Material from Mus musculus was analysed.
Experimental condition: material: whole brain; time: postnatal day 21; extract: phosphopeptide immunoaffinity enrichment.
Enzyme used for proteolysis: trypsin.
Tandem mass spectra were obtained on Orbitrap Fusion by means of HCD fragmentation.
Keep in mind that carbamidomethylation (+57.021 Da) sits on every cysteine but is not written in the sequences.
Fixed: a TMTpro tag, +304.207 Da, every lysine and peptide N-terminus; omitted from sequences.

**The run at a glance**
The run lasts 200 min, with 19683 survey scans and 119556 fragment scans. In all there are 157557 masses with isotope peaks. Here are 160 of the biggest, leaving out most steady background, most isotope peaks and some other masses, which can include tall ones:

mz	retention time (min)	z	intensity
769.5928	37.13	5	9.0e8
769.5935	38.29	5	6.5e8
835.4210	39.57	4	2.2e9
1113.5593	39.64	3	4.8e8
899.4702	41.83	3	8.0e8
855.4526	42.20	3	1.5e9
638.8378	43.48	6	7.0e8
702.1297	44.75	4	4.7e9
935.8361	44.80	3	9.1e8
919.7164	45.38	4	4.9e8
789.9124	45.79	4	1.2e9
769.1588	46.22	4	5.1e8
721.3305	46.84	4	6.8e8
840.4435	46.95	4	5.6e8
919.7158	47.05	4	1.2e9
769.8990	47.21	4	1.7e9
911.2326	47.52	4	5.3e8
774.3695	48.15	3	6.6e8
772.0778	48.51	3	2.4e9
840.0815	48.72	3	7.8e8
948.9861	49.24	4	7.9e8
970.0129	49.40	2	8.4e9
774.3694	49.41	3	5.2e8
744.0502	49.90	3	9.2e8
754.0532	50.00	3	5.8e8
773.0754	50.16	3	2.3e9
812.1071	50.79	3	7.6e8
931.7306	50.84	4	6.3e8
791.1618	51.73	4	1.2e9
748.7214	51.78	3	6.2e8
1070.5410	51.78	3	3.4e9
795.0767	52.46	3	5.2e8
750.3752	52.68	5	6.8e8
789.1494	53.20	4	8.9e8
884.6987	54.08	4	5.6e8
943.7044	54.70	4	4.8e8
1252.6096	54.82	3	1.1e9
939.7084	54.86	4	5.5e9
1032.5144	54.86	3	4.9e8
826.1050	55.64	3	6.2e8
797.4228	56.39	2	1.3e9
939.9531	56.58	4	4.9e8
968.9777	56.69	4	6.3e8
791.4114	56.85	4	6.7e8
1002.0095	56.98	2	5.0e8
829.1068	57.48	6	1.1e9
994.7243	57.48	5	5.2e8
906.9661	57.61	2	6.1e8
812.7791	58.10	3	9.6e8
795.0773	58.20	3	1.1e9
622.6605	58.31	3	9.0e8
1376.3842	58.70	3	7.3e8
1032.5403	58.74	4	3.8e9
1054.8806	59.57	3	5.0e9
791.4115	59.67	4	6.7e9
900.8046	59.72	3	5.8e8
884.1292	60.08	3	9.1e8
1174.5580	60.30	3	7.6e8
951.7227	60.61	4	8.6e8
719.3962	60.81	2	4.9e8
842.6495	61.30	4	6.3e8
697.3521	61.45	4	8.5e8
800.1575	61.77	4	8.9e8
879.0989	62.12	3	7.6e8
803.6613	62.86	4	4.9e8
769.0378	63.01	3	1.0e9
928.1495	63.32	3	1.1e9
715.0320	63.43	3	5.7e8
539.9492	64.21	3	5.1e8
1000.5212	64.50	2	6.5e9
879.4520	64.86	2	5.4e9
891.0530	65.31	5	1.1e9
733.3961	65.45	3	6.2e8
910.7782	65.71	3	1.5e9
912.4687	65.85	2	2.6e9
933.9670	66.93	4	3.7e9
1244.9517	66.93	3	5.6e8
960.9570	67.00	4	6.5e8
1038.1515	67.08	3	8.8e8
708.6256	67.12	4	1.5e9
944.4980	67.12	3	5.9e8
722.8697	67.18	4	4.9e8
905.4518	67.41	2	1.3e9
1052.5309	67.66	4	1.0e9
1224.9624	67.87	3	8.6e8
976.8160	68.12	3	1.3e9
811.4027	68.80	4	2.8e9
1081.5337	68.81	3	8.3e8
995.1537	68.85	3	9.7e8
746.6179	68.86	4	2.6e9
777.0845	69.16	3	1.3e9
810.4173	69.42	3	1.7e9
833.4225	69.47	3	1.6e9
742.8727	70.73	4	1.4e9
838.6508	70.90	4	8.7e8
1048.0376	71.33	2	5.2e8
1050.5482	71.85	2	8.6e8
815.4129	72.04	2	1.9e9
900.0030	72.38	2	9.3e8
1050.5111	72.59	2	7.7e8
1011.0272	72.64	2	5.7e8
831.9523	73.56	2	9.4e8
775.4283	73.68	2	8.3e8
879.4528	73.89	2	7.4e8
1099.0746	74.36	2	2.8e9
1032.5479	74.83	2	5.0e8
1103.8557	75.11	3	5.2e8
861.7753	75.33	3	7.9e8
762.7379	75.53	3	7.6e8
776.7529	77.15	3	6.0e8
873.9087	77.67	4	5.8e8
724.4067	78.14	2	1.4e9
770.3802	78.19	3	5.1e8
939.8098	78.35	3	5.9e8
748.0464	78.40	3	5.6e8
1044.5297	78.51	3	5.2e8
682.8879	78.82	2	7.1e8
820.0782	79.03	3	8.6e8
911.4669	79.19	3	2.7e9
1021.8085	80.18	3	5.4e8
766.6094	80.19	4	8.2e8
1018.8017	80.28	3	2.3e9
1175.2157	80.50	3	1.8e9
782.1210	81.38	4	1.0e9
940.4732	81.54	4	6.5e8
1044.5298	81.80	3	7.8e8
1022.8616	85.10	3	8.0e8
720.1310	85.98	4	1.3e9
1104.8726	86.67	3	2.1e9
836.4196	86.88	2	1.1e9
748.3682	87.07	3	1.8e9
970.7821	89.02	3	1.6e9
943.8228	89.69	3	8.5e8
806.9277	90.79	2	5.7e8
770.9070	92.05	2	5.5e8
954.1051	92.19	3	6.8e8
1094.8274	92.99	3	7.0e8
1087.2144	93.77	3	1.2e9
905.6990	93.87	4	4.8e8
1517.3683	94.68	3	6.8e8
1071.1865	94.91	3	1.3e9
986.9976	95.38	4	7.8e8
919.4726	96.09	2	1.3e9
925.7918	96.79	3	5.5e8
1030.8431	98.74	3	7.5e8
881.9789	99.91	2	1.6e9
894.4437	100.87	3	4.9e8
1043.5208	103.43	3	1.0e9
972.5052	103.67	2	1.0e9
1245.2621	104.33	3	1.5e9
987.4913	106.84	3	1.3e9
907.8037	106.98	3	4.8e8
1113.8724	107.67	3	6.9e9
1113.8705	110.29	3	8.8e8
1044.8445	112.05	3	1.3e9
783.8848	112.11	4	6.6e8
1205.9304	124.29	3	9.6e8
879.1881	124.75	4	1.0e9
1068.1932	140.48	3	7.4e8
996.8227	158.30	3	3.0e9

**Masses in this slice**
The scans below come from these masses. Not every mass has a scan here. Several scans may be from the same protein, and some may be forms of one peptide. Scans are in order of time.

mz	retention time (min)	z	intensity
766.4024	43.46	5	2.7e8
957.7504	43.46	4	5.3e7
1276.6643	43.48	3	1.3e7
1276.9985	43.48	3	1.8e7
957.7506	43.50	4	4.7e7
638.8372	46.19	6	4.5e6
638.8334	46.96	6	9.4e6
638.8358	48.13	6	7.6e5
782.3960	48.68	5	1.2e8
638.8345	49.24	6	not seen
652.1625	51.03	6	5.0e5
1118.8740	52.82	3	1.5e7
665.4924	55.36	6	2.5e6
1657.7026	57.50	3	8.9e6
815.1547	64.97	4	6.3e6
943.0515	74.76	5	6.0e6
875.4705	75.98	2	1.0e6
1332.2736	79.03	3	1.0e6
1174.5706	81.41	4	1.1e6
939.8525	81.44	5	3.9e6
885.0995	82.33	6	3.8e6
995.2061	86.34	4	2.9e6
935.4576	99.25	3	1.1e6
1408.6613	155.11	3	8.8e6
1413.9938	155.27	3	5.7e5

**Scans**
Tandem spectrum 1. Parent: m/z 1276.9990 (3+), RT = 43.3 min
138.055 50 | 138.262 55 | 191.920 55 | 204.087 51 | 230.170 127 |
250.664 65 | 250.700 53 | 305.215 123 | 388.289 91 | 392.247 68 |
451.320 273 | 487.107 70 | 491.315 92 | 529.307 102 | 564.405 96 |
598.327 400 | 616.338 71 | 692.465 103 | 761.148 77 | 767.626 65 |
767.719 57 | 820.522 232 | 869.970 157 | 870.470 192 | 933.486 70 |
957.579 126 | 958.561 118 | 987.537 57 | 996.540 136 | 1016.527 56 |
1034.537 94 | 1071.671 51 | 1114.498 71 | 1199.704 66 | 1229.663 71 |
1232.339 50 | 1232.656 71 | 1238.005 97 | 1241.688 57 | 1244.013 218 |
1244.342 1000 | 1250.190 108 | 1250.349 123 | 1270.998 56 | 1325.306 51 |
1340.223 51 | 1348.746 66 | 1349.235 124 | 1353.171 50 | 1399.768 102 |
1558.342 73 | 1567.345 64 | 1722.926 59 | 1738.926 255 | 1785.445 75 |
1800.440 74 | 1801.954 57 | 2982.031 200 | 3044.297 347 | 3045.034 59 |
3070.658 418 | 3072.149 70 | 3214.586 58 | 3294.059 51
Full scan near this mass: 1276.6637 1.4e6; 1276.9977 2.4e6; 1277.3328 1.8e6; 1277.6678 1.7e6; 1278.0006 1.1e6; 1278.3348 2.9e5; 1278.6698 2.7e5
Fragment assignments: 305.215 is cleaved tag | 392.247 is b1 | 451.320 is y1 | 529.307 is b2 | 564.405 is y2 | 598.327 is b3-H2O | 616.338 is b3 | 692.465 is y3 | 820.522 is y4 | 869.970 is y12++ | 870.470 is y12++ iso1 | 933.486 is b6-H3PO4 | 957.579 is y5 | 996.540 is b13-H3PO4++ | 1034.537 is b7-H3PO4 | 1114.498 is b7-H2O | 1199.704 is y7 | 1244.013 is parent-H3PO4+++ | 1244.342 is parent-H3PO4+++ iso1 | 1270.998 is parent-NH3+++ | 1340.223 is y18-NH3++ | 1348.746 is y18++ | 1738.926 is y12
Top candidate: SHSPT[+79.9663]HTPTPETKPPTEDELHQQIK with an M+1 precursor, 35%; or SHSPTHT[+79.9663]PTPETKPPTEDELHQQIK with an M+1 precursor, 30%; or SHS[+79.9663]PTHTPTPETKPPTEDELHQQIK with an M+1 precursor, 30%
Too few site-determining ions to place the modification firmly.
From: Regulator of G-protein signaling 7 (Rgs7, O54829)

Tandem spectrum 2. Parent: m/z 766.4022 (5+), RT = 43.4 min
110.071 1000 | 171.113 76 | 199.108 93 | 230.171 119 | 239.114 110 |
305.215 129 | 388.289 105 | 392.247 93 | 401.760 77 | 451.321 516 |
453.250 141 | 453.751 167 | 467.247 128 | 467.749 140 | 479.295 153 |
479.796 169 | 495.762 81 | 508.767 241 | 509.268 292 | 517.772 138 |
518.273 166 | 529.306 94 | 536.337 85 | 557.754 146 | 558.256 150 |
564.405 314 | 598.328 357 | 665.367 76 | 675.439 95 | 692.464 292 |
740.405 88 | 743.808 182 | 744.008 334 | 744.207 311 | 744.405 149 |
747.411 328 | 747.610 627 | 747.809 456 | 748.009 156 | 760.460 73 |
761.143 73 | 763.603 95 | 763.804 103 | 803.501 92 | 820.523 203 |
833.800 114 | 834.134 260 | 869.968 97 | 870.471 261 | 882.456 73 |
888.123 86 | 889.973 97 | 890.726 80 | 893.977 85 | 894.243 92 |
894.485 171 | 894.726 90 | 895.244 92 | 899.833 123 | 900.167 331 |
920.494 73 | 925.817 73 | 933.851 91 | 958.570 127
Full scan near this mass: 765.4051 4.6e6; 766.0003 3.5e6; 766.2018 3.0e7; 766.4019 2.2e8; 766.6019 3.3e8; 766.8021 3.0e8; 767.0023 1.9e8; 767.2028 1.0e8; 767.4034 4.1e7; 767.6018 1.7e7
Fragment assignments: 110.071 is imm(H) | 305.215 is cleaved tag | 392.247 is b1 | 451.321 is y1 | 467.247 is b6-H3PO4++ | 467.749 is b6-H3PO4++ iso1 | 479.295 is y5++ | 479.796 is y5++ iso1 | 517.772 is b7-H3PO4++ | 518.273 is b7-H3PO4++ iso1 | 529.306 is b2 | 557.754 is b7-H2O++ | 558.256 is b7-H2O++ iso1 | 564.405 is y2 | 598.328 is b3-H3PO4 | 675.439 is y3-NH3 | 692.464 is y3 | 803.501 is y4-NH3 | 820.523 is y4 | 869.968 is y12++
Top candidate: SHS[+79.9663]PTHTPTPETKPPTEDELHQQIK, 85%
From: Regulator of G-protein signaling 7 (Rgs7, O54829)

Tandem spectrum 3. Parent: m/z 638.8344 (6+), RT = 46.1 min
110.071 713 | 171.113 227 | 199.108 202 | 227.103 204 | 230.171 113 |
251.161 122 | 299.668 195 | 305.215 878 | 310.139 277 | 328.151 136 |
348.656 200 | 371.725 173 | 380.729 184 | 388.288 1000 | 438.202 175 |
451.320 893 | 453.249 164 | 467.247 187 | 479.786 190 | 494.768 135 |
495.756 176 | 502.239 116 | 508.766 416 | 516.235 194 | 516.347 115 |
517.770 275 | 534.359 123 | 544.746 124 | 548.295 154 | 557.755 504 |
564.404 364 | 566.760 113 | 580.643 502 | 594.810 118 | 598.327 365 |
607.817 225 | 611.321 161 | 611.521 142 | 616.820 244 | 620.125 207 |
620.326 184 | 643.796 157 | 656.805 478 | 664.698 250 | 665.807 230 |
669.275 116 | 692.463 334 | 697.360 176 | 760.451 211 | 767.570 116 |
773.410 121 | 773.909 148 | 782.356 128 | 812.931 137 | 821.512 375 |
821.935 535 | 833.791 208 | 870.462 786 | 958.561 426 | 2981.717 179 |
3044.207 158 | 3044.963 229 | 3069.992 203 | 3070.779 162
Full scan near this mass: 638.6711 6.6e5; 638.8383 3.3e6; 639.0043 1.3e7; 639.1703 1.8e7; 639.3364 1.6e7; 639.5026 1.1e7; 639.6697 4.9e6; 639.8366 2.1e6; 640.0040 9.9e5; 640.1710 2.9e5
Fragment assignments: 110.071 is imm(H) | 299.668 is b3-H3PO4++ | 305.215 is cleaved tag | 310.139 is int(TPE-H2O) | 328.151 is int(TPE) | 348.656 is b3++ | 451.320 is y1 | 467.247 is b6-H3PO4++ | 516.235 is b6++ | 517.770 is b7-H3PO4++ | 557.755 is b7-H2O++ | 564.404 is y2 | 566.760 is b7++ | 598.327 is b3-H3PO4 | 616.820 is b9-H3PO4++ | 656.805 is b9-H2O++ | 665.807 is b9++ | 669.275 is int(PPTEDE) | 692.463 is y3 | 697.360 is b13+++ | 760.451 is int(PETK) | 812.931 is y11-NH3++
Top candidate: SHS[+79.9663]PTHTPTPETKPPTEDELHQQIK, 50%; or S[+79.9663]HSPTHTPTPETKPPTEDELHQQIK, 40%
Too few site-determining ions to place the modification firmly.
From: Regulator of G-protein signaling 7 (Rgs7, O54829)

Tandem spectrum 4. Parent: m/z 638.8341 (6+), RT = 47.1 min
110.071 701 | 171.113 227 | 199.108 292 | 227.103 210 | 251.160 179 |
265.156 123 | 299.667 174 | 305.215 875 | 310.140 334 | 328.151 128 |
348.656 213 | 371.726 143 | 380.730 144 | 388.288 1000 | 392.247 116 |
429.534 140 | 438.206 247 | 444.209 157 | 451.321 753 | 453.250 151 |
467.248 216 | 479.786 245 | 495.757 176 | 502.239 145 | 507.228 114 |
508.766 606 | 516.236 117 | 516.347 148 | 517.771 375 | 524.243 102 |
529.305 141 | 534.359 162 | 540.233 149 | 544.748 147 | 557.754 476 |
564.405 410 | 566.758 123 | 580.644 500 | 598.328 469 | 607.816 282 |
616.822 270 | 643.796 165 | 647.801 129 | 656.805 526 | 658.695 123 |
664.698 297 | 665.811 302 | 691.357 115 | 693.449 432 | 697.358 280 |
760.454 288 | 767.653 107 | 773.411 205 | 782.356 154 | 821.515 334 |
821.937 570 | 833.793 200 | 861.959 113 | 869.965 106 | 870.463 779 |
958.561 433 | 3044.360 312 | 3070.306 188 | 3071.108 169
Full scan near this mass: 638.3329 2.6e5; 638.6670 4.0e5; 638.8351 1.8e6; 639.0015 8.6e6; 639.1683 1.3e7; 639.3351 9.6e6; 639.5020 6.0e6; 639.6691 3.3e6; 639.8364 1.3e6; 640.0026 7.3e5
The same neutral mass as scan 2, in a different charge state, but 4 min later. Recurring here: scan 2's b1, b2, y1, y2 and y12++.
Fragment assignments: 110.071 is imm(H) | 265.156 is b2++ | 299.667 is b3-H3PO4++ | 305.215 is cleaved tag | 310.140 is int(TPE-H2O) | 328.151 is int(TPE) | 348.656 is b3++ | 392.247 is b1 | 444.209 is b9+++ | 451.321 is y1 | 467.248 is b6-H3PO4++ | 507.228 is b6-H2O++ | 516.236 is b6++ | 517.771 is b7-H3PO4++ | 529.305 is b2 | 540.233 is int(PPTED) | 557.754 is b7-H2O++ | 564.405 is y2 | 566.758 is b7++ | 598.328 is b3-H3PO4 | 616.822 is b9-H3PO4++ | 656.805 is b9-H2O++ | 665.811 is b9++ | 697.358 is b13+++ | 760.454 is int(PETK) | 869.965 is y12++
Top candidate: SHS[+79.9663]PTHTPTPETKPPTEDELHQQIK, 90%
From: Regulator of G-protein signaling 7 (Rgs7, O54829)

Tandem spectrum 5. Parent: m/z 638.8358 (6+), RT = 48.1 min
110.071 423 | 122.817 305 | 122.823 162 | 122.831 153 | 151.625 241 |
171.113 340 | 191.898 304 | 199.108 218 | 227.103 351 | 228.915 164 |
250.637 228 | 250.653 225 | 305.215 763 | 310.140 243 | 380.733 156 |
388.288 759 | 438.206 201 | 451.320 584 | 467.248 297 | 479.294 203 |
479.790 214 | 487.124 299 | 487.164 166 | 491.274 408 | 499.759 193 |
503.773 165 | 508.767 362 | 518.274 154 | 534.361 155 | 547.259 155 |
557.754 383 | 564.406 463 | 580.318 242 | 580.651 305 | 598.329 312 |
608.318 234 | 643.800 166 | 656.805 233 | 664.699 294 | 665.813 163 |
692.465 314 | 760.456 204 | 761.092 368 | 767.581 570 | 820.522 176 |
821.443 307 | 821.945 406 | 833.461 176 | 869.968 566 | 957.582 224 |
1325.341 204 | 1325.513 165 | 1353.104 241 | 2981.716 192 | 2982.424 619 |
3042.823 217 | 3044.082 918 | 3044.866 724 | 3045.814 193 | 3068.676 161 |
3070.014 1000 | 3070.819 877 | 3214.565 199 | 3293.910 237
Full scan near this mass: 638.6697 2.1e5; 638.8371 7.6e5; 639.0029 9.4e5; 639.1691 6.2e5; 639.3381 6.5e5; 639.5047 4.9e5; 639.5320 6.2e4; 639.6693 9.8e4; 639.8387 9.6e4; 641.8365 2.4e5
The same neutral mass as scan 2, in a different charge state, but 5 min later. Recurring here: that scan's y1, y2, y3, y4, y5++ and y12++.
Fragment assignments: 110.071 is imm(H) | 305.215 is cleaved tag | 451.320 is y1 | 467.248 is b6-H3PO4++ | 479.294 is y5++ | 557.754 is b7-H2O++ | 564.406 is y2 | 580.318 is y12+++ | 580.651 is y12+++ iso1 | 598.329 is b3-H3PO4 | 656.805 is b9-H2O++ | 665.813 is b9++ | 692.465 is y3 | 760.456 is int(PETK) | 820.522 is y4 | 821.443 is y11++ | 821.945 is y11++ iso1 | 833.461 is y16+++ | 869.968 is y12++ | 957.582 is y5
Top candidate: SHS[+79.9663]PTHTPTPETKPPTEDELHQQIK, 75%; or S[+79.9663]HSPTHTPTPETKPPTEDELHQQIK, 10%
Too few site-determining ions to place the modification firmly.
From: Regulator of G-protein signaling 7 (Rgs7, O54829)

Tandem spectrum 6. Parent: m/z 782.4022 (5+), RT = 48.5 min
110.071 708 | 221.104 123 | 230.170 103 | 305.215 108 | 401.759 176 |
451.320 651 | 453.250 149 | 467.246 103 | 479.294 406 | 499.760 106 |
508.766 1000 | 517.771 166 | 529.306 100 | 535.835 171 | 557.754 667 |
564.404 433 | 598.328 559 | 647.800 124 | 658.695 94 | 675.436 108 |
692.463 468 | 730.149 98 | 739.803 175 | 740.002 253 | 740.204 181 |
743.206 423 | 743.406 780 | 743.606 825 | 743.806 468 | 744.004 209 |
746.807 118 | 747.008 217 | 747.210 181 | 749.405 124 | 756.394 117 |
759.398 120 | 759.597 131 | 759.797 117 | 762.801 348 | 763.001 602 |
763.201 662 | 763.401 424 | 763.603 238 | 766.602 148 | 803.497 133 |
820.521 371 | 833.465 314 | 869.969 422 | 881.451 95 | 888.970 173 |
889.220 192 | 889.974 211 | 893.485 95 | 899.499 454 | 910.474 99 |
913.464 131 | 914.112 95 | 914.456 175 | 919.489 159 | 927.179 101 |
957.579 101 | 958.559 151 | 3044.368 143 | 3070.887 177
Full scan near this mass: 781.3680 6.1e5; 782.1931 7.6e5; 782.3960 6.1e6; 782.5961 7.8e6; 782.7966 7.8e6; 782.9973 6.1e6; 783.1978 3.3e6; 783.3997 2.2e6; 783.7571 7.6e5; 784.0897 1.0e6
Against scan 2, this peptide measures about 80.00 Da heavier. The peaks in common include scan 2's b2, y1, y2, y3, y4, y5++ and y12++.
Fragment assignments: 110.071 is imm(H) | 305.215 is cleaved tag | 451.320 is y1 | 467.246 is b6-H3PO4++ | 479.294 is y5++ | 529.306 is b2 | 535.835 is y6++ | 557.754 is b7-H3PO4++ | 564.404 is y2 | 598.328 is b3-H3PO4 | 675.436 is y3-NH3 | 692.463 is y3 | 762.801 is parent-H3PO4^5 | 763.001 is parent-H3PO4^5 iso1 | 763.201 is parent-H3PO4^5 iso2 | 763.401 is parent-H3PO4^5 iso3 | 803.497 is y4-NH3 | 820.521 is y4 | 833.465 is y16+++ | 869.969 is y12++ | 899.499 is y18+++ | 957.579 is y5 | 958.559 is int(PTPETK)
Top candidate: SHS[+79.9663]PTHT[+79.9663]PTPETKPPTEDELHQQIK, 55%; or SHS[+79.9663]PTHTPT[+79.9663]PETKPPTEDELHQQIK, 25%
Too few site-determining ions to place the modification firmly.
From: Regulator of G-protein signaling 7 (Rgs7, O54829), if the peptide is right

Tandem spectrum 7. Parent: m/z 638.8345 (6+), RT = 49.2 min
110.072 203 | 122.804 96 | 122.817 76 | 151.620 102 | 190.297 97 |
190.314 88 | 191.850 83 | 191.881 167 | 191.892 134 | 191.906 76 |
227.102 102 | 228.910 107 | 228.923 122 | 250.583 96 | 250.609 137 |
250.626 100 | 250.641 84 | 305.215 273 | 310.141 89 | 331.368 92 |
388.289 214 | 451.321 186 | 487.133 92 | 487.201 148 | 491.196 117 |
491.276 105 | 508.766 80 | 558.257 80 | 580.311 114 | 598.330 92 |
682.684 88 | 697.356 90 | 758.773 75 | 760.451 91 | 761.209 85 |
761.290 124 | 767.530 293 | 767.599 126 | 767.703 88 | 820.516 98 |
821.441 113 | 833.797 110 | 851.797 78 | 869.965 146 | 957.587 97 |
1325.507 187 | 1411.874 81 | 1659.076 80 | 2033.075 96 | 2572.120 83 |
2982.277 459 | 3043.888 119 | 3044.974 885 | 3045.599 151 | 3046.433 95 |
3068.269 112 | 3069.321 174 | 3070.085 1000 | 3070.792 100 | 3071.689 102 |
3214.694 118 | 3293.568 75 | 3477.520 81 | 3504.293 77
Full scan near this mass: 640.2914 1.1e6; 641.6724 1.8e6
The same precursor as scan 4, but 2 min later. Shared peaks include that scan's b13+++, y1 and y12++.
Fragment assignments: 110.072 is imm(H) | 305.215 is cleaved tag | 451.321 is y1 | 580.311 is y12+++ | 598.330 is b3-H3PO4 | 697.356 is b13+++ | 820.516 is y4 | 821.441 is y11++ | 869.965 is y12++ | 957.587 is y5
Top candidate: SHS[+79.9663]PTHTPTPETKPPTEDELHQQIK, 50%; or SHSPTHT[+79.9663]PTPETKPPTEDELHQQIK, 15%; or S[+79.9663]HSPTHTPTPETKPPTEDELHQQIK, 10%; or SHSPTHTPT[+79.9663]PETKPPTEDELHQQIK, 5%
Too few site-determining ions to place the modification firmly.
From: Regulator of G-protein signaling 7 (Rgs7, O54829)

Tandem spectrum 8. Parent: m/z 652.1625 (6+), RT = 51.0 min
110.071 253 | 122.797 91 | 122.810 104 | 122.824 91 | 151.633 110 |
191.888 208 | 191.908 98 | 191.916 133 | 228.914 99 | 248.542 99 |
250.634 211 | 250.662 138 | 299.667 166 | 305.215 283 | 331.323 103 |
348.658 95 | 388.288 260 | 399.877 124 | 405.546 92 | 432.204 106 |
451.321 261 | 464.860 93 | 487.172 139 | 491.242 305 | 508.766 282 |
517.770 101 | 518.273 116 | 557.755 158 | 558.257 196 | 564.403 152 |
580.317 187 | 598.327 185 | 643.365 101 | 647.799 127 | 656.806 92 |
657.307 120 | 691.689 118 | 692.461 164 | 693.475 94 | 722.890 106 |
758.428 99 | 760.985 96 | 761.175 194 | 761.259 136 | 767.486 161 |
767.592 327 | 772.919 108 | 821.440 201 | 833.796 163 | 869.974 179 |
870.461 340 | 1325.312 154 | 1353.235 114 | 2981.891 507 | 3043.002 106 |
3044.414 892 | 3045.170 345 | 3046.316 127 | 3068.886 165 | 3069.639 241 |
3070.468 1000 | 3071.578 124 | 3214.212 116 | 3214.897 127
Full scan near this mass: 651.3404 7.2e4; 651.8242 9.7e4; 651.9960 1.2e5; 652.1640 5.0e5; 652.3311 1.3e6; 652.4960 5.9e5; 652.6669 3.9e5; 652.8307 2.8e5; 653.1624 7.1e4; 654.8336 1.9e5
Fragment assignments: 110.071 is imm(H) | 299.667 is b3-H3PO4++ | 305.215 is cleaved tag | 348.658 is b3++ | 451.321 is y1 | 557.755 is b7-H3PO4++ | 558.257 is b7-H3PO4++ iso1 | 564.403 is y2 | 580.317 is y12+++ | 598.327 is b3-H3PO4 | 656.806 is b9-H3PO4++ | 657.307 is b9-H3PO4++ iso1 | 692.461 is y3 | 772.919 is y10++ | 821.440 is y11++ | 869.974 is y12++ | 3070.468 is b21-H2O
Top candidate: SHS[+79.9663]PTHT[+79.9663]PTPETKPPTEDELHQQIK, 20%; or S[+79.9663]HSPTHT[+79.9663]PTPETKPPTEDELHQQIK, 20%; or SHS[+79.9663]PT[+79.9663]HTPTPETKPPTEDELHQQIK, 15%; or S[+79.9663]HSPT[+79.9663]HTPTPETKPPTEDELHQQIK, 10%
Too few site-determining ions to place the modification firmly.
From: Regulator of G-protein signaling 7 (Rgs7, O54829), if the peptide is right

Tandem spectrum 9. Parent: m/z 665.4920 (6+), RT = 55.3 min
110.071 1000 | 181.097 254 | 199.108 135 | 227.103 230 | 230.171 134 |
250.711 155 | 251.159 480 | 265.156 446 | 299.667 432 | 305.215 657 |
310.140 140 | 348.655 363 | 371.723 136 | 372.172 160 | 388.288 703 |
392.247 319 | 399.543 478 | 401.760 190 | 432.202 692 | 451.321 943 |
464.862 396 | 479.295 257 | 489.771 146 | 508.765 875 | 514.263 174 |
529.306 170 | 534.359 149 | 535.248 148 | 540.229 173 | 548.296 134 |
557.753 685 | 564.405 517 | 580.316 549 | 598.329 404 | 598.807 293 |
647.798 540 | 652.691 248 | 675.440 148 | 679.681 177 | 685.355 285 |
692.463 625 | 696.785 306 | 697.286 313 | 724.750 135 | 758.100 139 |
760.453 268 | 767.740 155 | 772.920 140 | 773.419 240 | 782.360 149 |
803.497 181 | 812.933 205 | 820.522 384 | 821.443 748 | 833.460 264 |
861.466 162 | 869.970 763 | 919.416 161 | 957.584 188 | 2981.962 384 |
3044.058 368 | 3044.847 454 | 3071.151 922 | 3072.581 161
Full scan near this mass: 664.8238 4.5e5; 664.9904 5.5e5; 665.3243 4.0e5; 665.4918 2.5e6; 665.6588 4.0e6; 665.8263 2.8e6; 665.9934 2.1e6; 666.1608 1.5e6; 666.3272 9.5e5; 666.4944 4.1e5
Against scan 2, the neutral mass is about 159.93 Da heavier. Recurring here: scan 2's b1, b2, y1, y2, y3, y4, y5++ and y12++.
Fragment assignments: 110.071 is imm(H) | 181.097 is int(PT-H2O) | 199.108 is int(PT) | 227.103 is int(PE) | 265.156 is b2++ | 299.667 is b3-H3PO4++ | 305.215 is cleaved tag | 348.655 is b3++ | 392.247 is b1 | 451.321 is y1 | 479.295 is y5++ | 529.306 is b2 | 534.359 is int(TK) | 540.229 is int(PPTED) | 557.753 is b7-H3PO4++ | 564.405 is y2 | 580.316 is y12+++ | 598.329 is b3-H3PO4 | 675.440 is y3-NH3 | 692.463 is y3 | 696.785 is b9-H3PO4++ | 697.286 is b9-H3PO4++ iso1 | 758.100 is y14+++ | 760.453 is int(PETK) | 772.920 is y10++ | 773.419 is y10++ iso1 | 803.497 is y4-NH3 | 812.933 is y11-NH3++ | 820.522 is y4 | 821.443 is y11++ | 833.460 is y16+++ | 869.970 is y12++ | 957.584 is y5
Top candidate: SHS[+79.9663]PTHT[+79.9663]PT[+79.9663]PETKPPTEDELHQQIK, 80%; or SHS[+79.9663]PT[+79.9663]HTPT[+79.9663]PETKPPTEDELHQQIK, 15%
Too few site-determining ions to place the modification firmly.
From: Regulator of G-protein signaling 7 (Rgs7, O54829)

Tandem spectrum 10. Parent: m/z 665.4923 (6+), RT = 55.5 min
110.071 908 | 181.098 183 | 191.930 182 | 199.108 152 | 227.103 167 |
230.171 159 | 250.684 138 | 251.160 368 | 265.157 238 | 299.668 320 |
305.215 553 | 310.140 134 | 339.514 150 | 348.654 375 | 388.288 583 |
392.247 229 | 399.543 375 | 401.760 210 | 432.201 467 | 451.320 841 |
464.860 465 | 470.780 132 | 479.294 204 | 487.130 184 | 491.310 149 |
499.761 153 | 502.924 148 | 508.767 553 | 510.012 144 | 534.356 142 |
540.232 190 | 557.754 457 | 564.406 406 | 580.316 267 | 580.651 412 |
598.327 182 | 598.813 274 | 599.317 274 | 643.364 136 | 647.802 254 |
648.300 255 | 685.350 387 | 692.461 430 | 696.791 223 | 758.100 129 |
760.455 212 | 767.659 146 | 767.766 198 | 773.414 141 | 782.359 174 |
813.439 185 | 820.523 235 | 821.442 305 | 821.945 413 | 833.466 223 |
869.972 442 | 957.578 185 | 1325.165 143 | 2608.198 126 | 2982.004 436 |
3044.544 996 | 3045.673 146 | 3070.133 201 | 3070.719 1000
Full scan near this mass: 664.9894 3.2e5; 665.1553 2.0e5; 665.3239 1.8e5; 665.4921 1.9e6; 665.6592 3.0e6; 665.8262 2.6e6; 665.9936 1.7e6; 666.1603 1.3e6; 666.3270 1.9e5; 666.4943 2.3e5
Compared with scan 2, this peptide measures about 159.94 Da heavier. Shared peaks include that scan's b1, y1, y2, y3, y4, y5++ and y12++.
Fragment assignments: 110.071 is imm(H) | 265.157 is b2++ | 299.668 is b3-H3PO4++ | 305.215 is cleaved tag | 348.654 is b3++ | 392.247 is b1 | 451.320 is y1 | 470.780 is y5-NH3++ | 479.294 is y5++ | 540.232 is int(PPTED) | 557.754 is b7-H3PO4++ | 564.406 is y2 | 580.316 is y12+++ | 580.651 is y12+++ iso1 | 598.327 is b3-H3PO4 | 692.461 is y3 | 696.791 is b9-H3PO4++ | 758.100 is y14+++ | 760.455 is int(PETK) | 820.523 is y4 | 821.442 is y11++ | 821.945 is y11++ iso1 | 833.466 is y16+++ | 869.972 is y12++ | 957.578 is y5
Top candidate: SHS[+79.9663]PTHT[+79.9663]PT[+79.9663]PETKPPTEDELHQQIK, 75%; or SHS[+79.9663]PT[+79.9663]HTPT[+79.9663]PETKPPTEDELHQQIK, 20%
Too few site-determining ions to place the modification firmly.
From: Regulator of G-protein signaling 7 (Rgs7, O54829)

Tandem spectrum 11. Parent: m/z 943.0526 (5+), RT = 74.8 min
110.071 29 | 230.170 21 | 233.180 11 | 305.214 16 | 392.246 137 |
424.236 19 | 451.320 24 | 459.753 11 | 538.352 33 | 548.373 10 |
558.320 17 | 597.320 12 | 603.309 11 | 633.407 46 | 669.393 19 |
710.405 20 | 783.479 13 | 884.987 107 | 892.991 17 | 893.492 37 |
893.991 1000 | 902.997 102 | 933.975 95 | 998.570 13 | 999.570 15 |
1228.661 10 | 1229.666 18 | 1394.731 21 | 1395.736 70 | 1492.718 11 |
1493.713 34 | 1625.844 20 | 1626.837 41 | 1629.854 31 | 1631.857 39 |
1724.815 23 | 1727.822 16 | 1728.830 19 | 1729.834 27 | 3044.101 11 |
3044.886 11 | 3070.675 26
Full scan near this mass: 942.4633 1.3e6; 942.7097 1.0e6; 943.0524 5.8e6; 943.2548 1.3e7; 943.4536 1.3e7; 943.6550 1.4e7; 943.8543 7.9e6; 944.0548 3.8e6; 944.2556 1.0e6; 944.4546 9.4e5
Fragment assignments: 110.071 is imm(H) | 305.214 is cleaved tag | 424.236 is b4++ | 451.320 is y1 | 459.753 is b5++ | 548.373 is y2 | 597.320 is b2 | 603.309 is b8++ | 633.407 is y6++ | 710.405 is b3
Top candidate: YELHAGTEST[+79.9663]PSVVVHVCDSDM[+15.9949]EEEEDPKTSPK, 35%; or YELHAGTESTPSVVVHVCDS[+79.9663]DM[+15.9949]EEEEDPKTSPK, 20%; or YELHAGTES[+79.9663]TPSVVVHVCDSDM[+15.9949]EEEEDPKTSPK, 15%; or YELHAGTESTPS[+79.9663]VVVHVCDSDM[+15.9949]EEEEDPKTSPK, 15%
Too few site-determining ions to place the modification firmly.
From: Calcipressin-2 (Rcan2, Q9JHG2)

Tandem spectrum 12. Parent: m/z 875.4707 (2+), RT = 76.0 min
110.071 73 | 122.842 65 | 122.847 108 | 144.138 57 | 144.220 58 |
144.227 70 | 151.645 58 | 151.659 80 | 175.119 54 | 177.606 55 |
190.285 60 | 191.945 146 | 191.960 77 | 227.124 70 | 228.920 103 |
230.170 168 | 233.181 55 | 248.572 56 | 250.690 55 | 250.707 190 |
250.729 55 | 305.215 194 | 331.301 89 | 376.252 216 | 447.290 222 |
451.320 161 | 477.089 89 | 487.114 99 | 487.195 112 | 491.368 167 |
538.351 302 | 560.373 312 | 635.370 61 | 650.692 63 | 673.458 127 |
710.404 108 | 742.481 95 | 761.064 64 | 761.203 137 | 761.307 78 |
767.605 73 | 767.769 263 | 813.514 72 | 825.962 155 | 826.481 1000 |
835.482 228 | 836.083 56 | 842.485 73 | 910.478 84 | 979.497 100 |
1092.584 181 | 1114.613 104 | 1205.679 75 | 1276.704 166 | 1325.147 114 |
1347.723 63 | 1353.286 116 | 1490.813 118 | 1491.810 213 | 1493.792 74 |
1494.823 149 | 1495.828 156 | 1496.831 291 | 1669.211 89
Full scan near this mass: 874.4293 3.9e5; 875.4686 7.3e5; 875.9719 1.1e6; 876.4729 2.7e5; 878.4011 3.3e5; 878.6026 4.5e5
Fragment assignments: 305.215 is cleaved tag | 376.252 is b1 | 447.290 is b2 | 451.320 is y1 | 538.351 is y2 | 560.373 is b3 | 635.370 is y3-H2O | 673.458 is b4 | 710.404 is y4 | 742.481 is b5-H3PO4 | 813.514 is b6-H3PO4 | 826.481 is parent-H3PO4++ | 910.478 is y6 | 979.497 is y7-H3PO4 | 1092.584 is y8-H3PO4 | 1114.613 is b9-H3PO4 | 1205.679 is y9-H3PO4 | 1276.704 is y10-H3PO4
Top candidate: AAIIS[+79.9663]AEGDSK, 99%
From: Prohibitin 1 (Phb1, P67778)

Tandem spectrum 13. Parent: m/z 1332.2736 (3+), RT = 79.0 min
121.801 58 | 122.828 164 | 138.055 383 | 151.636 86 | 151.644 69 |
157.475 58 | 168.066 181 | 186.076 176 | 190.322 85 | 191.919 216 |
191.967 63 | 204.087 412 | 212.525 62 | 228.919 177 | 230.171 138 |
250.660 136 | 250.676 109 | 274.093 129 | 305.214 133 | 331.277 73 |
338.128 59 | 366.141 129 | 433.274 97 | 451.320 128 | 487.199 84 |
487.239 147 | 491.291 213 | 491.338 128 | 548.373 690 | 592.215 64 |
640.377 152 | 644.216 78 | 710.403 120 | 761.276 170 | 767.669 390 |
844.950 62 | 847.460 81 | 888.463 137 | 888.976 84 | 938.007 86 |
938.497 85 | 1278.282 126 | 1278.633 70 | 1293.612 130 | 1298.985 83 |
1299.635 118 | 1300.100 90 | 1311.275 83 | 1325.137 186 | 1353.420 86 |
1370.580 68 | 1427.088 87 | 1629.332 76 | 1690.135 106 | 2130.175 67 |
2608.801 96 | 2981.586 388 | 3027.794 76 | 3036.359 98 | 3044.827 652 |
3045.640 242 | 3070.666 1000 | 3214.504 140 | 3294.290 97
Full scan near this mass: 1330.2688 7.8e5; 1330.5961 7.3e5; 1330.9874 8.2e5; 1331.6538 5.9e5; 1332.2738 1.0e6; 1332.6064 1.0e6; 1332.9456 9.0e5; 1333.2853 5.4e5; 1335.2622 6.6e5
Fragment assignments: 305.214 is cleaved tag | 451.320 is y1 | 548.373 is y2 | 710.403 is b3 | 847.460 is b4 | 888.463 is b14++ | 938.007 is b15++
Top candidate: YELHAGTESTPSVVVHVCDS[+79.9663]DM[+15.9949]EEEEDPK with an M+1 precursor, 55%
From: Calcipressin-2 (Rcan2, Q9JHG2), if the peptide is right

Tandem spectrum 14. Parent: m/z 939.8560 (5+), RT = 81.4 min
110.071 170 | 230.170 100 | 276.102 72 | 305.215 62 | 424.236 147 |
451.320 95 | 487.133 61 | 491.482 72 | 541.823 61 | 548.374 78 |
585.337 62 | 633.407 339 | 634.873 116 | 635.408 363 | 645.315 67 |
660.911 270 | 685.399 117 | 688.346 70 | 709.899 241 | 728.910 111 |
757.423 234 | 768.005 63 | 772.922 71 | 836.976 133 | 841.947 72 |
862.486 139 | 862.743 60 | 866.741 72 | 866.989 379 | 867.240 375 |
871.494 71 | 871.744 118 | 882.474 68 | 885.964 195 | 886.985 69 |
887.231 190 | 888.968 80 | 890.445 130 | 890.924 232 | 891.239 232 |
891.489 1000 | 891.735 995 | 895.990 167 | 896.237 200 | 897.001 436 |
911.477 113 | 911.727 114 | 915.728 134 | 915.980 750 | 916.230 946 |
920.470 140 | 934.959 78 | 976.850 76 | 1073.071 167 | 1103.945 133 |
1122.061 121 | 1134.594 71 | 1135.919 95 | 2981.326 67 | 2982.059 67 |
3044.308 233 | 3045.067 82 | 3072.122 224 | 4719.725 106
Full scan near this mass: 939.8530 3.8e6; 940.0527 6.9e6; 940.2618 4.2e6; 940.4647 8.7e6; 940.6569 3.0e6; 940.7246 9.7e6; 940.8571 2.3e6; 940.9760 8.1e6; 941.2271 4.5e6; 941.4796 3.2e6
Fragment assignments: 110.071 is imm(H) | 305.215 is cleaved tag | 424.236 is b4++ | 451.320 is y1 | 548.374 is y2 | 633.407 is y6++ | 635.408 is y3 | 688.346 is b10-H3PO4++
Top candidate: YELHAGTEST[+79.9663]PSVVVHVCDSDMEEEEDPKTSPK, 30%; or YELHAGTES[+79.9663]TPSVVVHVCDSDMEEEEDPKTSPK, 15%; or YELHAGT[+79.9663]ESTPSVVVHVCDSDMEEEEDPKTSPK, 15%
Too few site-determining ions to place the modification firmly.
From: Calcipressin-2 (Rcan2, Q9JHG2), if the peptide is right

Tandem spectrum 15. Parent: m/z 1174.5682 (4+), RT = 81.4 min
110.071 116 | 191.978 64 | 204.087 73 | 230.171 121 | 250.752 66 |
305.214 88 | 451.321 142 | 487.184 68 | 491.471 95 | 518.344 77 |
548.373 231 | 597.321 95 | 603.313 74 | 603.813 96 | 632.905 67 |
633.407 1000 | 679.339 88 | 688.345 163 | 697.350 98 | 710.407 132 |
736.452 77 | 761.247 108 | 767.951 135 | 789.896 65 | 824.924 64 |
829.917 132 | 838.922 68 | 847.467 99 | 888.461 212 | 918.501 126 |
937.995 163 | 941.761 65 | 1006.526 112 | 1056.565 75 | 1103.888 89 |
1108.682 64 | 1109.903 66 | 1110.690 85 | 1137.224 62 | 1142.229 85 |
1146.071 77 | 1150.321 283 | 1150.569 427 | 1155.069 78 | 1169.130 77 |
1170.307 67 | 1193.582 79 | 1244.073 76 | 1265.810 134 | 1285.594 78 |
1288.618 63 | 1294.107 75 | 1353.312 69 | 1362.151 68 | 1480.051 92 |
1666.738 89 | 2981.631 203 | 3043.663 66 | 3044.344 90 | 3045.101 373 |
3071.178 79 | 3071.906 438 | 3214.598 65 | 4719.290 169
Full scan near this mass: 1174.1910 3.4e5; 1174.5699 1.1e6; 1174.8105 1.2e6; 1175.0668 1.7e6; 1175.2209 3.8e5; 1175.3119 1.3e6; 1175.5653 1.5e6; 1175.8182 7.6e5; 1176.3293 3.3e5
Fragment assignments: 110.071 is imm(H) | 305.214 is cleaved tag | 451.321 is y1 | 548.373 is y2 | 597.321 is b2 | 603.313 is b8++ | 603.813 is b8++ iso1 | 633.407 is y6++ | 688.345 is b10-H2O++ | 697.350 is b10++ | 710.407 is b3 | 736.452 is y4 | 829.917 is b13-H2O++ | 838.922 is b13++ | 847.467 is b4 | 888.461 is b14++ | 918.501 is b5 | 937.995 is b15++ | 1006.526 is b16++ | 1170.307 is parent-NH3++++ | 1193.582 is b19++ | 1244.073 is y16-H3PO4++ | 1265.810 is y6 | 1362.151 is y18-H3PO4++ | 1666.738 is b27-H3PO4++
Top candidate: YELHAGTESTPSVVVHVCDS[+79.9663]DMEEEEDPKTSPK, 99%
From: Calcipressin-2 (Rcan2, Q9JHG2)

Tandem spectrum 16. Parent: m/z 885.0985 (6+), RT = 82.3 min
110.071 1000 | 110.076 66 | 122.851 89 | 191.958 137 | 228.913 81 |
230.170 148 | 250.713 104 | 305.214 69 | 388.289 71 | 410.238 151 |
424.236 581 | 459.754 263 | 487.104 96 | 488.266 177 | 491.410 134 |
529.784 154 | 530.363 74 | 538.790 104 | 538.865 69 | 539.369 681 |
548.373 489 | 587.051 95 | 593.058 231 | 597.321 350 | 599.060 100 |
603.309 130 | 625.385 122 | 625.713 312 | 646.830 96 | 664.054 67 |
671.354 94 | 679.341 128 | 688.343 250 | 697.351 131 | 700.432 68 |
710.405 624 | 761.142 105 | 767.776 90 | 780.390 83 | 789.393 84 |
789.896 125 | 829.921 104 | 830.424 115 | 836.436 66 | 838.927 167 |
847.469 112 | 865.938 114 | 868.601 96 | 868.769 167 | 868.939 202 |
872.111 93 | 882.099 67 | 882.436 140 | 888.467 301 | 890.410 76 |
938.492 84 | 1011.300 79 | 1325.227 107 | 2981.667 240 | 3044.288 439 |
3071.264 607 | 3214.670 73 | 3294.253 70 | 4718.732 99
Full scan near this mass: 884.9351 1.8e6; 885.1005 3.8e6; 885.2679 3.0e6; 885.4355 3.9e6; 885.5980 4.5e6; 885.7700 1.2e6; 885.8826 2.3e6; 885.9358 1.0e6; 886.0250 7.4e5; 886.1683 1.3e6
Fragment assignments: 110.071 is imm(H) | 305.214 is cleaved tag | 424.236 is b4++ | 459.754 is b5++ | 488.266 is b6++ | 529.784 is b7-H2O++ | 530.363 is y2-H2O | 538.790 is b7++ | 539.369 is y4++ | 548.373 is y2 | 597.321 is b2 | 603.309 is b8++ | 625.713 is y8+++ | 646.830 is b9++ | 664.054 is y9+++ | 671.354 is b16+++ | 688.343 is b10-H2O++ | 697.351 is b10++ | 710.405 is b3 | 780.390 is b12-H2O++ | 789.393 is b12++ | 789.896 is b12++ iso1 | 829.921 is b13-H2O++ | 830.424 is b13-H2O++ iso1 | 838.927 is b13++ | 847.469 is b4 | 868.601 is parent-H3PO4^6 | 868.769 is parent-H3PO4^6 iso1 | 868.939 is parent-H3PO4^6 iso2 | 882.099 is parent-NH3^6 | 888.467 is b14++
Top candidate: YELHAGTESTPSVVVHVCDS[+79.9663]DMEEEEDPKTS[+79.9663]PKPK with an M+1 precursor, 65%; or YELHAGTESTPSVVVHVCDSDMEEEEDPKT[+79.9663]S[+79.9663]PKPK with an M+1 precursor, 15%; or YELHAGTEST[+79.9663]PSVVVHVCDSDMEEEEDPKTS[+79.9663]PKPK with an M+1 precursor, 5%
Too few site-determining ions to place the modification firmly.
From: Calcipressin-2 (Rcan2, Q9JHG2)

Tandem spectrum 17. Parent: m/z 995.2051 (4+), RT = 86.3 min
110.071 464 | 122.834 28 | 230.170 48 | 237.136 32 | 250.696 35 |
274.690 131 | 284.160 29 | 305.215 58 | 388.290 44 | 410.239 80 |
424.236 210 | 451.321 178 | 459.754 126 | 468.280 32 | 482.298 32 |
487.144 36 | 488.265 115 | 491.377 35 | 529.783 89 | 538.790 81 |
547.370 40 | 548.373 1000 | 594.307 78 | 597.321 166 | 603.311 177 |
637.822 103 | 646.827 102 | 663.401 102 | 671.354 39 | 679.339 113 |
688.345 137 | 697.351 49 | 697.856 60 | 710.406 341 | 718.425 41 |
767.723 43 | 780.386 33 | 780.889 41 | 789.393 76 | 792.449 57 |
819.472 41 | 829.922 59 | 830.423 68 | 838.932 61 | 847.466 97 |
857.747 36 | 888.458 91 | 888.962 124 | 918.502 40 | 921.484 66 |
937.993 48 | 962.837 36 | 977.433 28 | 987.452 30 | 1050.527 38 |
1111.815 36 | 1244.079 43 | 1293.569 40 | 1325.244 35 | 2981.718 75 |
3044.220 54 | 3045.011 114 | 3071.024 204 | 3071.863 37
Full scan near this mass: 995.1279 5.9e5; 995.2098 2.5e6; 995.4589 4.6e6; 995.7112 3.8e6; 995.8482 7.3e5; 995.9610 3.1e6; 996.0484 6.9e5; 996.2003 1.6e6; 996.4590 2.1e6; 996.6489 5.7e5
Against scan 15, the neutral mass is about 717.45 Da lighter. The peaks in common include that scan's b5, b8++, b10++, b13++, b14++, b15++, y1 and y2.
Fragment assignments: 110.071 is imm(H) | 237.136 is int(VH) | 274.690 is y2++ | 284.160 is int(PSV) | 305.215 is cleaved tag | 424.236 is b4++ | 451.321 is y1 | 459.754 is b5++ | 468.280 is b1 | 482.298 is int(PSVVV) | 488.265 is b6++ | 529.783 is b7-H2O++ | 538.790 is b7++ | 548.373 is y2 | 594.307 is b8-H2O++ | 597.321 is b2 | 603.311 is b8++ | 637.822 is b9-H2O++ | 646.827 is b9++ | 663.401 is y3 | 671.354 is b16+++ | 688.345 is b10-H2O++ | 697.351 is b10++ | 697.856 is b10++ iso1 | 710.406 is b3 | 780.386 is b12-H2O++ | 780.889 is b12-H2O++ iso1 | 789.393 is b12++ | 792.449 is y4 | 819.472 is a4 | 829.922 is b13-H2O++ | 830.423 is b13-H2O++ iso1 | 838.932 is b13++ | 847.466 is b4 | 888.458 is b14++ | 888.962 is b14++ iso1 | 918.502 is b5 | 921.484 is y5 | 937.993 is b15++ | 1050.527 is y6 | 1244.079 is y19-H3PO4++
Top candidate: YELHAGTESTPSVVVHVCDS[+79.9663]DMEEEEDPK, 95%
From: Calcipressin-2 (Rcan2, Q9JHG2)

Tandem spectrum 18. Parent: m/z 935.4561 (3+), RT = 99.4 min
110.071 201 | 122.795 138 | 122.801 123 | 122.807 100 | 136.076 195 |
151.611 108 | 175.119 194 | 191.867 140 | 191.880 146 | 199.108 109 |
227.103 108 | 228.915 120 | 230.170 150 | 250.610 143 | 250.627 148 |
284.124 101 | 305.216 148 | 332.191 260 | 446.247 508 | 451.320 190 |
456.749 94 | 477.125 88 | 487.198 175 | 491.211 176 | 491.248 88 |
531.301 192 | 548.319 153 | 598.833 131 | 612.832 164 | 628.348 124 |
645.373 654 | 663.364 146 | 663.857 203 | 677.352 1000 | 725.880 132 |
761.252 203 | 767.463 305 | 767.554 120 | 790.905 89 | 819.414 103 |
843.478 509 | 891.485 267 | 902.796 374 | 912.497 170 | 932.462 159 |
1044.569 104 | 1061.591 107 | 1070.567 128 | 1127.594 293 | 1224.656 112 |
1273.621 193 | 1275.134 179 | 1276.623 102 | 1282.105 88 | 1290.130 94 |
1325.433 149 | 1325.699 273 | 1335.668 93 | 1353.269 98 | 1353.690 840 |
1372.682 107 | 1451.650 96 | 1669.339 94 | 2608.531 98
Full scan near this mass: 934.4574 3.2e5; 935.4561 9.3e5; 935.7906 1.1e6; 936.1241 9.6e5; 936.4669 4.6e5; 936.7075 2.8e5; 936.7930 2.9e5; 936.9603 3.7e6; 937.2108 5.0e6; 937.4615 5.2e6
Fragment assignments: 136.076 is imm(Y) | 175.119 is y1 | 199.108 is int(PT) | 227.103 is int(EP) | 284.124 is int(PEG) | 305.216 is cleaved tag | 332.191 is b3++ | 446.247 is b5++ | 456.749 is y8-H3PO4++ | 531.301 is b7++ | 548.319 is y4 | 612.832 is b8++ | 628.348 is y5-NH3 | 645.373 is y5 | 677.352 is b9++ | 725.880 is b10++ | 843.478 is y7 | 891.485 is b5 | 902.796 is parent-H3PO4+++ | 912.497 is y8-H3PO4 | 932.462 is b15-H3PO4++ | 1044.569 is b7-NH3 | 1061.591 is b7 | 1070.567 is y10-H3PO4 | 1127.594 is y11-H3PO4 | 1224.656 is b8 | 1325.699 is a9 | 1353.690 is b9 | 1451.650 is y13
Top candidate: RSDLDLGYEPEGSAS[+79.9663]PTPPYLR, 98%
From: Axin-1 (Axin1, O35625)

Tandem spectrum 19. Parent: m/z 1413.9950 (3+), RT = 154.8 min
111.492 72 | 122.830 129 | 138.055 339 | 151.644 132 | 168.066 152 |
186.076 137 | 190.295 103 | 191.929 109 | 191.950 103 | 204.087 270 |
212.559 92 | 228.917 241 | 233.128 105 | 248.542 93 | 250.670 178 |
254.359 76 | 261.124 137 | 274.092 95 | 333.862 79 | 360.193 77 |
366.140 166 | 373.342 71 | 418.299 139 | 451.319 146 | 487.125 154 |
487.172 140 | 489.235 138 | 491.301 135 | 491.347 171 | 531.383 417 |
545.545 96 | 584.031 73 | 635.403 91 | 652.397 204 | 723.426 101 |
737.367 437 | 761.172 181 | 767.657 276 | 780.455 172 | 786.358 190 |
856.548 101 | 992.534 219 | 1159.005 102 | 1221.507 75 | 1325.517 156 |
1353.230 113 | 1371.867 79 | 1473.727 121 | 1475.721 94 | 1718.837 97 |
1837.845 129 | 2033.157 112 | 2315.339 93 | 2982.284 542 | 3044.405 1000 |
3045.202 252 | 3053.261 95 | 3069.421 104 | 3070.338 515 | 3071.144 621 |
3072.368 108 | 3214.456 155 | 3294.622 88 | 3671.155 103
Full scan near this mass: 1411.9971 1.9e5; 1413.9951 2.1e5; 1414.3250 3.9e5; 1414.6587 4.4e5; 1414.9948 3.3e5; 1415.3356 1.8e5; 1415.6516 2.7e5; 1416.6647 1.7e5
Fragment assignments: 360.193 is int(PYV) | 418.299 is b1 | 451.319 is y1 | 489.235 is int(PYVE) | 531.383 is b2 | 652.397 is y4 | 723.426 is y5 | 737.367 is y15-H3PO4++ | 780.455 is y6 | 786.358 is y15++ | 856.548 is b5 | 992.534 is y8 | 1473.727 is y15-H3PO4 | 1837.845 is b13
Top candidate: LIPLDEECAM[+15.9949]DETPYVETLEPGGSGGS[+79.9663]PDGAGGSK, 75%; or LIPLDEECAM[+15.9949]DETPYVETLEPGGS[+79.9663]GGSPDGAGGSK, 15%
Too few site-determining ions to place the modification firmly.
From: Serine/threonine-protein phosphatase 1 regulatory subunit 10 (Ppp1r10, Q80W00)

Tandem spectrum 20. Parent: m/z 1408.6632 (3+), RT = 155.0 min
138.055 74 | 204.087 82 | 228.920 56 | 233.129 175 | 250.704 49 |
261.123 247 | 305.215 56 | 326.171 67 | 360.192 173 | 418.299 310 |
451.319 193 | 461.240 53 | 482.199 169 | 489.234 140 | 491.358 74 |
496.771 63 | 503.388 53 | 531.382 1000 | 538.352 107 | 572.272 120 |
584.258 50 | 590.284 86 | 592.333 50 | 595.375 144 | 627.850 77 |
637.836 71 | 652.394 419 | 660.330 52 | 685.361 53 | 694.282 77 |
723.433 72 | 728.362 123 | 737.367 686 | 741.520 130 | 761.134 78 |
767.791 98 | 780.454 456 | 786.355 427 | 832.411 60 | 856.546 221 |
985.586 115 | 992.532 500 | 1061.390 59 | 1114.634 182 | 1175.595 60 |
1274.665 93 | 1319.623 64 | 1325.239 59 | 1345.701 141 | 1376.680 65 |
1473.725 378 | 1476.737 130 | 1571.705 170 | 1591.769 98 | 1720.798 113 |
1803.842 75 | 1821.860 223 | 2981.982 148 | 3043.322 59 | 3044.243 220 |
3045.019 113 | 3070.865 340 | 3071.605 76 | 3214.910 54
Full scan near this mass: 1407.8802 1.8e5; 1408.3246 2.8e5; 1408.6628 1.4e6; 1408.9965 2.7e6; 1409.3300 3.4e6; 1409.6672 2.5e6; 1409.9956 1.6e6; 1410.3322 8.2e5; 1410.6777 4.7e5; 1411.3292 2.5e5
Fragment assignments: 233.129 is int(PY-CO) | 261.123 is int(PY) | 305.215 is cleaved tag | 326.171 is int(PLD) | 360.192 is int(PYV) | 418.299 is b1 | 451.319 is y1 | 461.240 is int(TPYV) | 489.234 is int(PYVE) | 496.771 is y8++ | 503.388 is a2 | 531.382 is b2 | 538.352 is y2 | 584.258 is int(PLDEE) | 590.284 is int(PYVET) | 595.375 is y3 | 652.394 is y4 | 660.330 is y13-H3PO4++ | 723.433 is y5 | 737.367 is y15-H3PO4++ | 741.520 is b4 | 780.454 is y6 | 786.355 is y15++ | 856.546 is b5 | 985.586 is b6 | 992.532 is y8 | 1114.634 is b7 | 1175.595 is y11-H3PO4 | 1274.665 is b8 | 1345.701 is b9 | 1376.680 is y14-H3PO4 | 1473.725 is y15-H3PO4 | 1476.737 is b10 | 1571.705 is y15 | 1591.769 is b11 | 1720.798 is b12 | 1803.842 is b13-H2O | 1821.860 is b13
Top candidate: LIPLDEECAMDETPYVETLEPGGSGGS[+79.9663]PDGAGGSK, 90%; or LIPLDEECAMDETPYVETLEPGGS[+79.9663]GGSPDGAGGSK, 5%
Too few site-determining ions to place the modification firmly.
From: Serine/threonine-protein phosphatase 1 regulatory subunit 10 (Ppp1r10, Q80W00)

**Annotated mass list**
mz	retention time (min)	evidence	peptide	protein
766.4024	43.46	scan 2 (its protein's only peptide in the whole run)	SHS[+79.9663]PTHTPTPETKPPTEDELHQQIK	Rgs7 (rests on one peptide)
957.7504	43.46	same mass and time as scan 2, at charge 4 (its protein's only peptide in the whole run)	SHS[+79.9663]PTHTPTPETKPPTEDELHQQIK	Rgs7 (rests on one peptide)
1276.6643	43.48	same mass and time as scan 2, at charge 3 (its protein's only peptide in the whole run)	SHS[+79.9663]PTHTPTPETKPPTEDELHQQIK	Rgs7 (rests on one peptide)
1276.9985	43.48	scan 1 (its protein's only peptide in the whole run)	SHSPT[+79.9663]HTPTPETKPPTEDELHQQIK with an M+1 precursor (site uncertain)	Rgs7 (rests on one peptide)
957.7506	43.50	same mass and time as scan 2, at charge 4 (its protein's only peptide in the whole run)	SHS[+79.9663]PTHTPTPETKPPTEDELHQQIK	Rgs7 (rests on one peptide)
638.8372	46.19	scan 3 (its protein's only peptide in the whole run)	SHS[+79.9663]PTHTPTPETKPPTEDELHQQIK (site uncertain)	Rgs7 (rests on one peptide)
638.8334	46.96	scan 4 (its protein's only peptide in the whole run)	SHS[+79.9663]PTHTPTPETKPPTEDELHQQIK	Rgs7 (rests on one peptide)
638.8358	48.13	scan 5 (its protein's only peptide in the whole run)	SHS[+79.9663]PTHTPTPETKPPTEDELHQQIK (site uncertain)	Rgs7 (rests on one peptide)
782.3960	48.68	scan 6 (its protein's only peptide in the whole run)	SHS[+79.9663]PTHT[+79.9663]PTPETKPPTEDELHQQIK (uncertain)	Rgs7, if the peptide is right (rests on one peptide)
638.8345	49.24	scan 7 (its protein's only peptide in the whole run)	SHS[+79.9663]PTHTPTPETKPPTEDELHQQIK (site uncertain)	Rgs7 (rests on one peptide)
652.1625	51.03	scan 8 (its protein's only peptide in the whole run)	SHS[+79.9663]PTHT[+79.9663]PTPETKPPTEDELHQQIK (only a guess)	Rgs7, if the peptide is right (rests on one peptide)
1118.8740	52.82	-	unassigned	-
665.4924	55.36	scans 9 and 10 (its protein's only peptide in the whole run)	SHS[+79.9663]PTHT[+79.9663]PT[+79.9663]PETKPPTEDELHQQIK (site uncertain)	Rgs7 (rests on one peptide)
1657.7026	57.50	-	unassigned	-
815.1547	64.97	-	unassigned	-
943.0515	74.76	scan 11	YELHAGTEST[+79.9663]PSVVVHVCDSDM[+15.9949]EEEEDPKTSPK (site uncertain)	Rcan2
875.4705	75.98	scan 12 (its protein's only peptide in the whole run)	AAIIS[+79.9663]AEGDSK	Phb1 (rests on one peptide)
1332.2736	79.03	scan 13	YELHAGTESTPSVVVHVCDS[+79.9663]DM[+15.9949]EEEEDPK with an M+1 precursor (uncertain)	Rcan2, if the peptide is right
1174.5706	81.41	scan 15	YELHAGTESTPSVVVHVCDS[+79.9663]DMEEEEDPKTSPK	Rcan2
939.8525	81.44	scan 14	YELHAGTEST[+79.9663]PSVVVHVCDSDMEEEEDPKTSPK (only a guess)	Rcan2, if the peptide is right
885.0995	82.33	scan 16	YELHAGTESTPSVVVHVCDS[+79.9663]DMEEEEDPKTS[+79.9663]PKPK with an M+1 precursor (site uncertain)	Rcan2
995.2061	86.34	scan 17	YELHAGTESTPSVVVHVCDS[+79.9663]DMEEEEDPK	Rcan2
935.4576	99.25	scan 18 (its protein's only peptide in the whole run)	RSDLDLGYEPEGSAS[+79.9663]PTPPYLR	Axin1 (rests on one peptide)
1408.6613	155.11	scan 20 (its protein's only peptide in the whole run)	LIPLDEECAMDETPYVETLEPGGSGGS[+79.9663]PDGAGGSK (site uncertain)	Ppp1r10 (rests on one peptide)
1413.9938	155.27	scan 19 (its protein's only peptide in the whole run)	LIPLDEECAM[+15.9949]DETPYVETLEPGGSGGS[+79.9663]PDGAGGSK (site uncertain)	Ppp1r10 (rests on one peptide)

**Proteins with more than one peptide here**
- Scans 11, 15, 16 and 17: 3 peptides of Calcipressin-2 (Rcan2, Q9JHG2). These scans cover residues 148-182 of its 197 residues. Scans 13 and 14 may belong here too.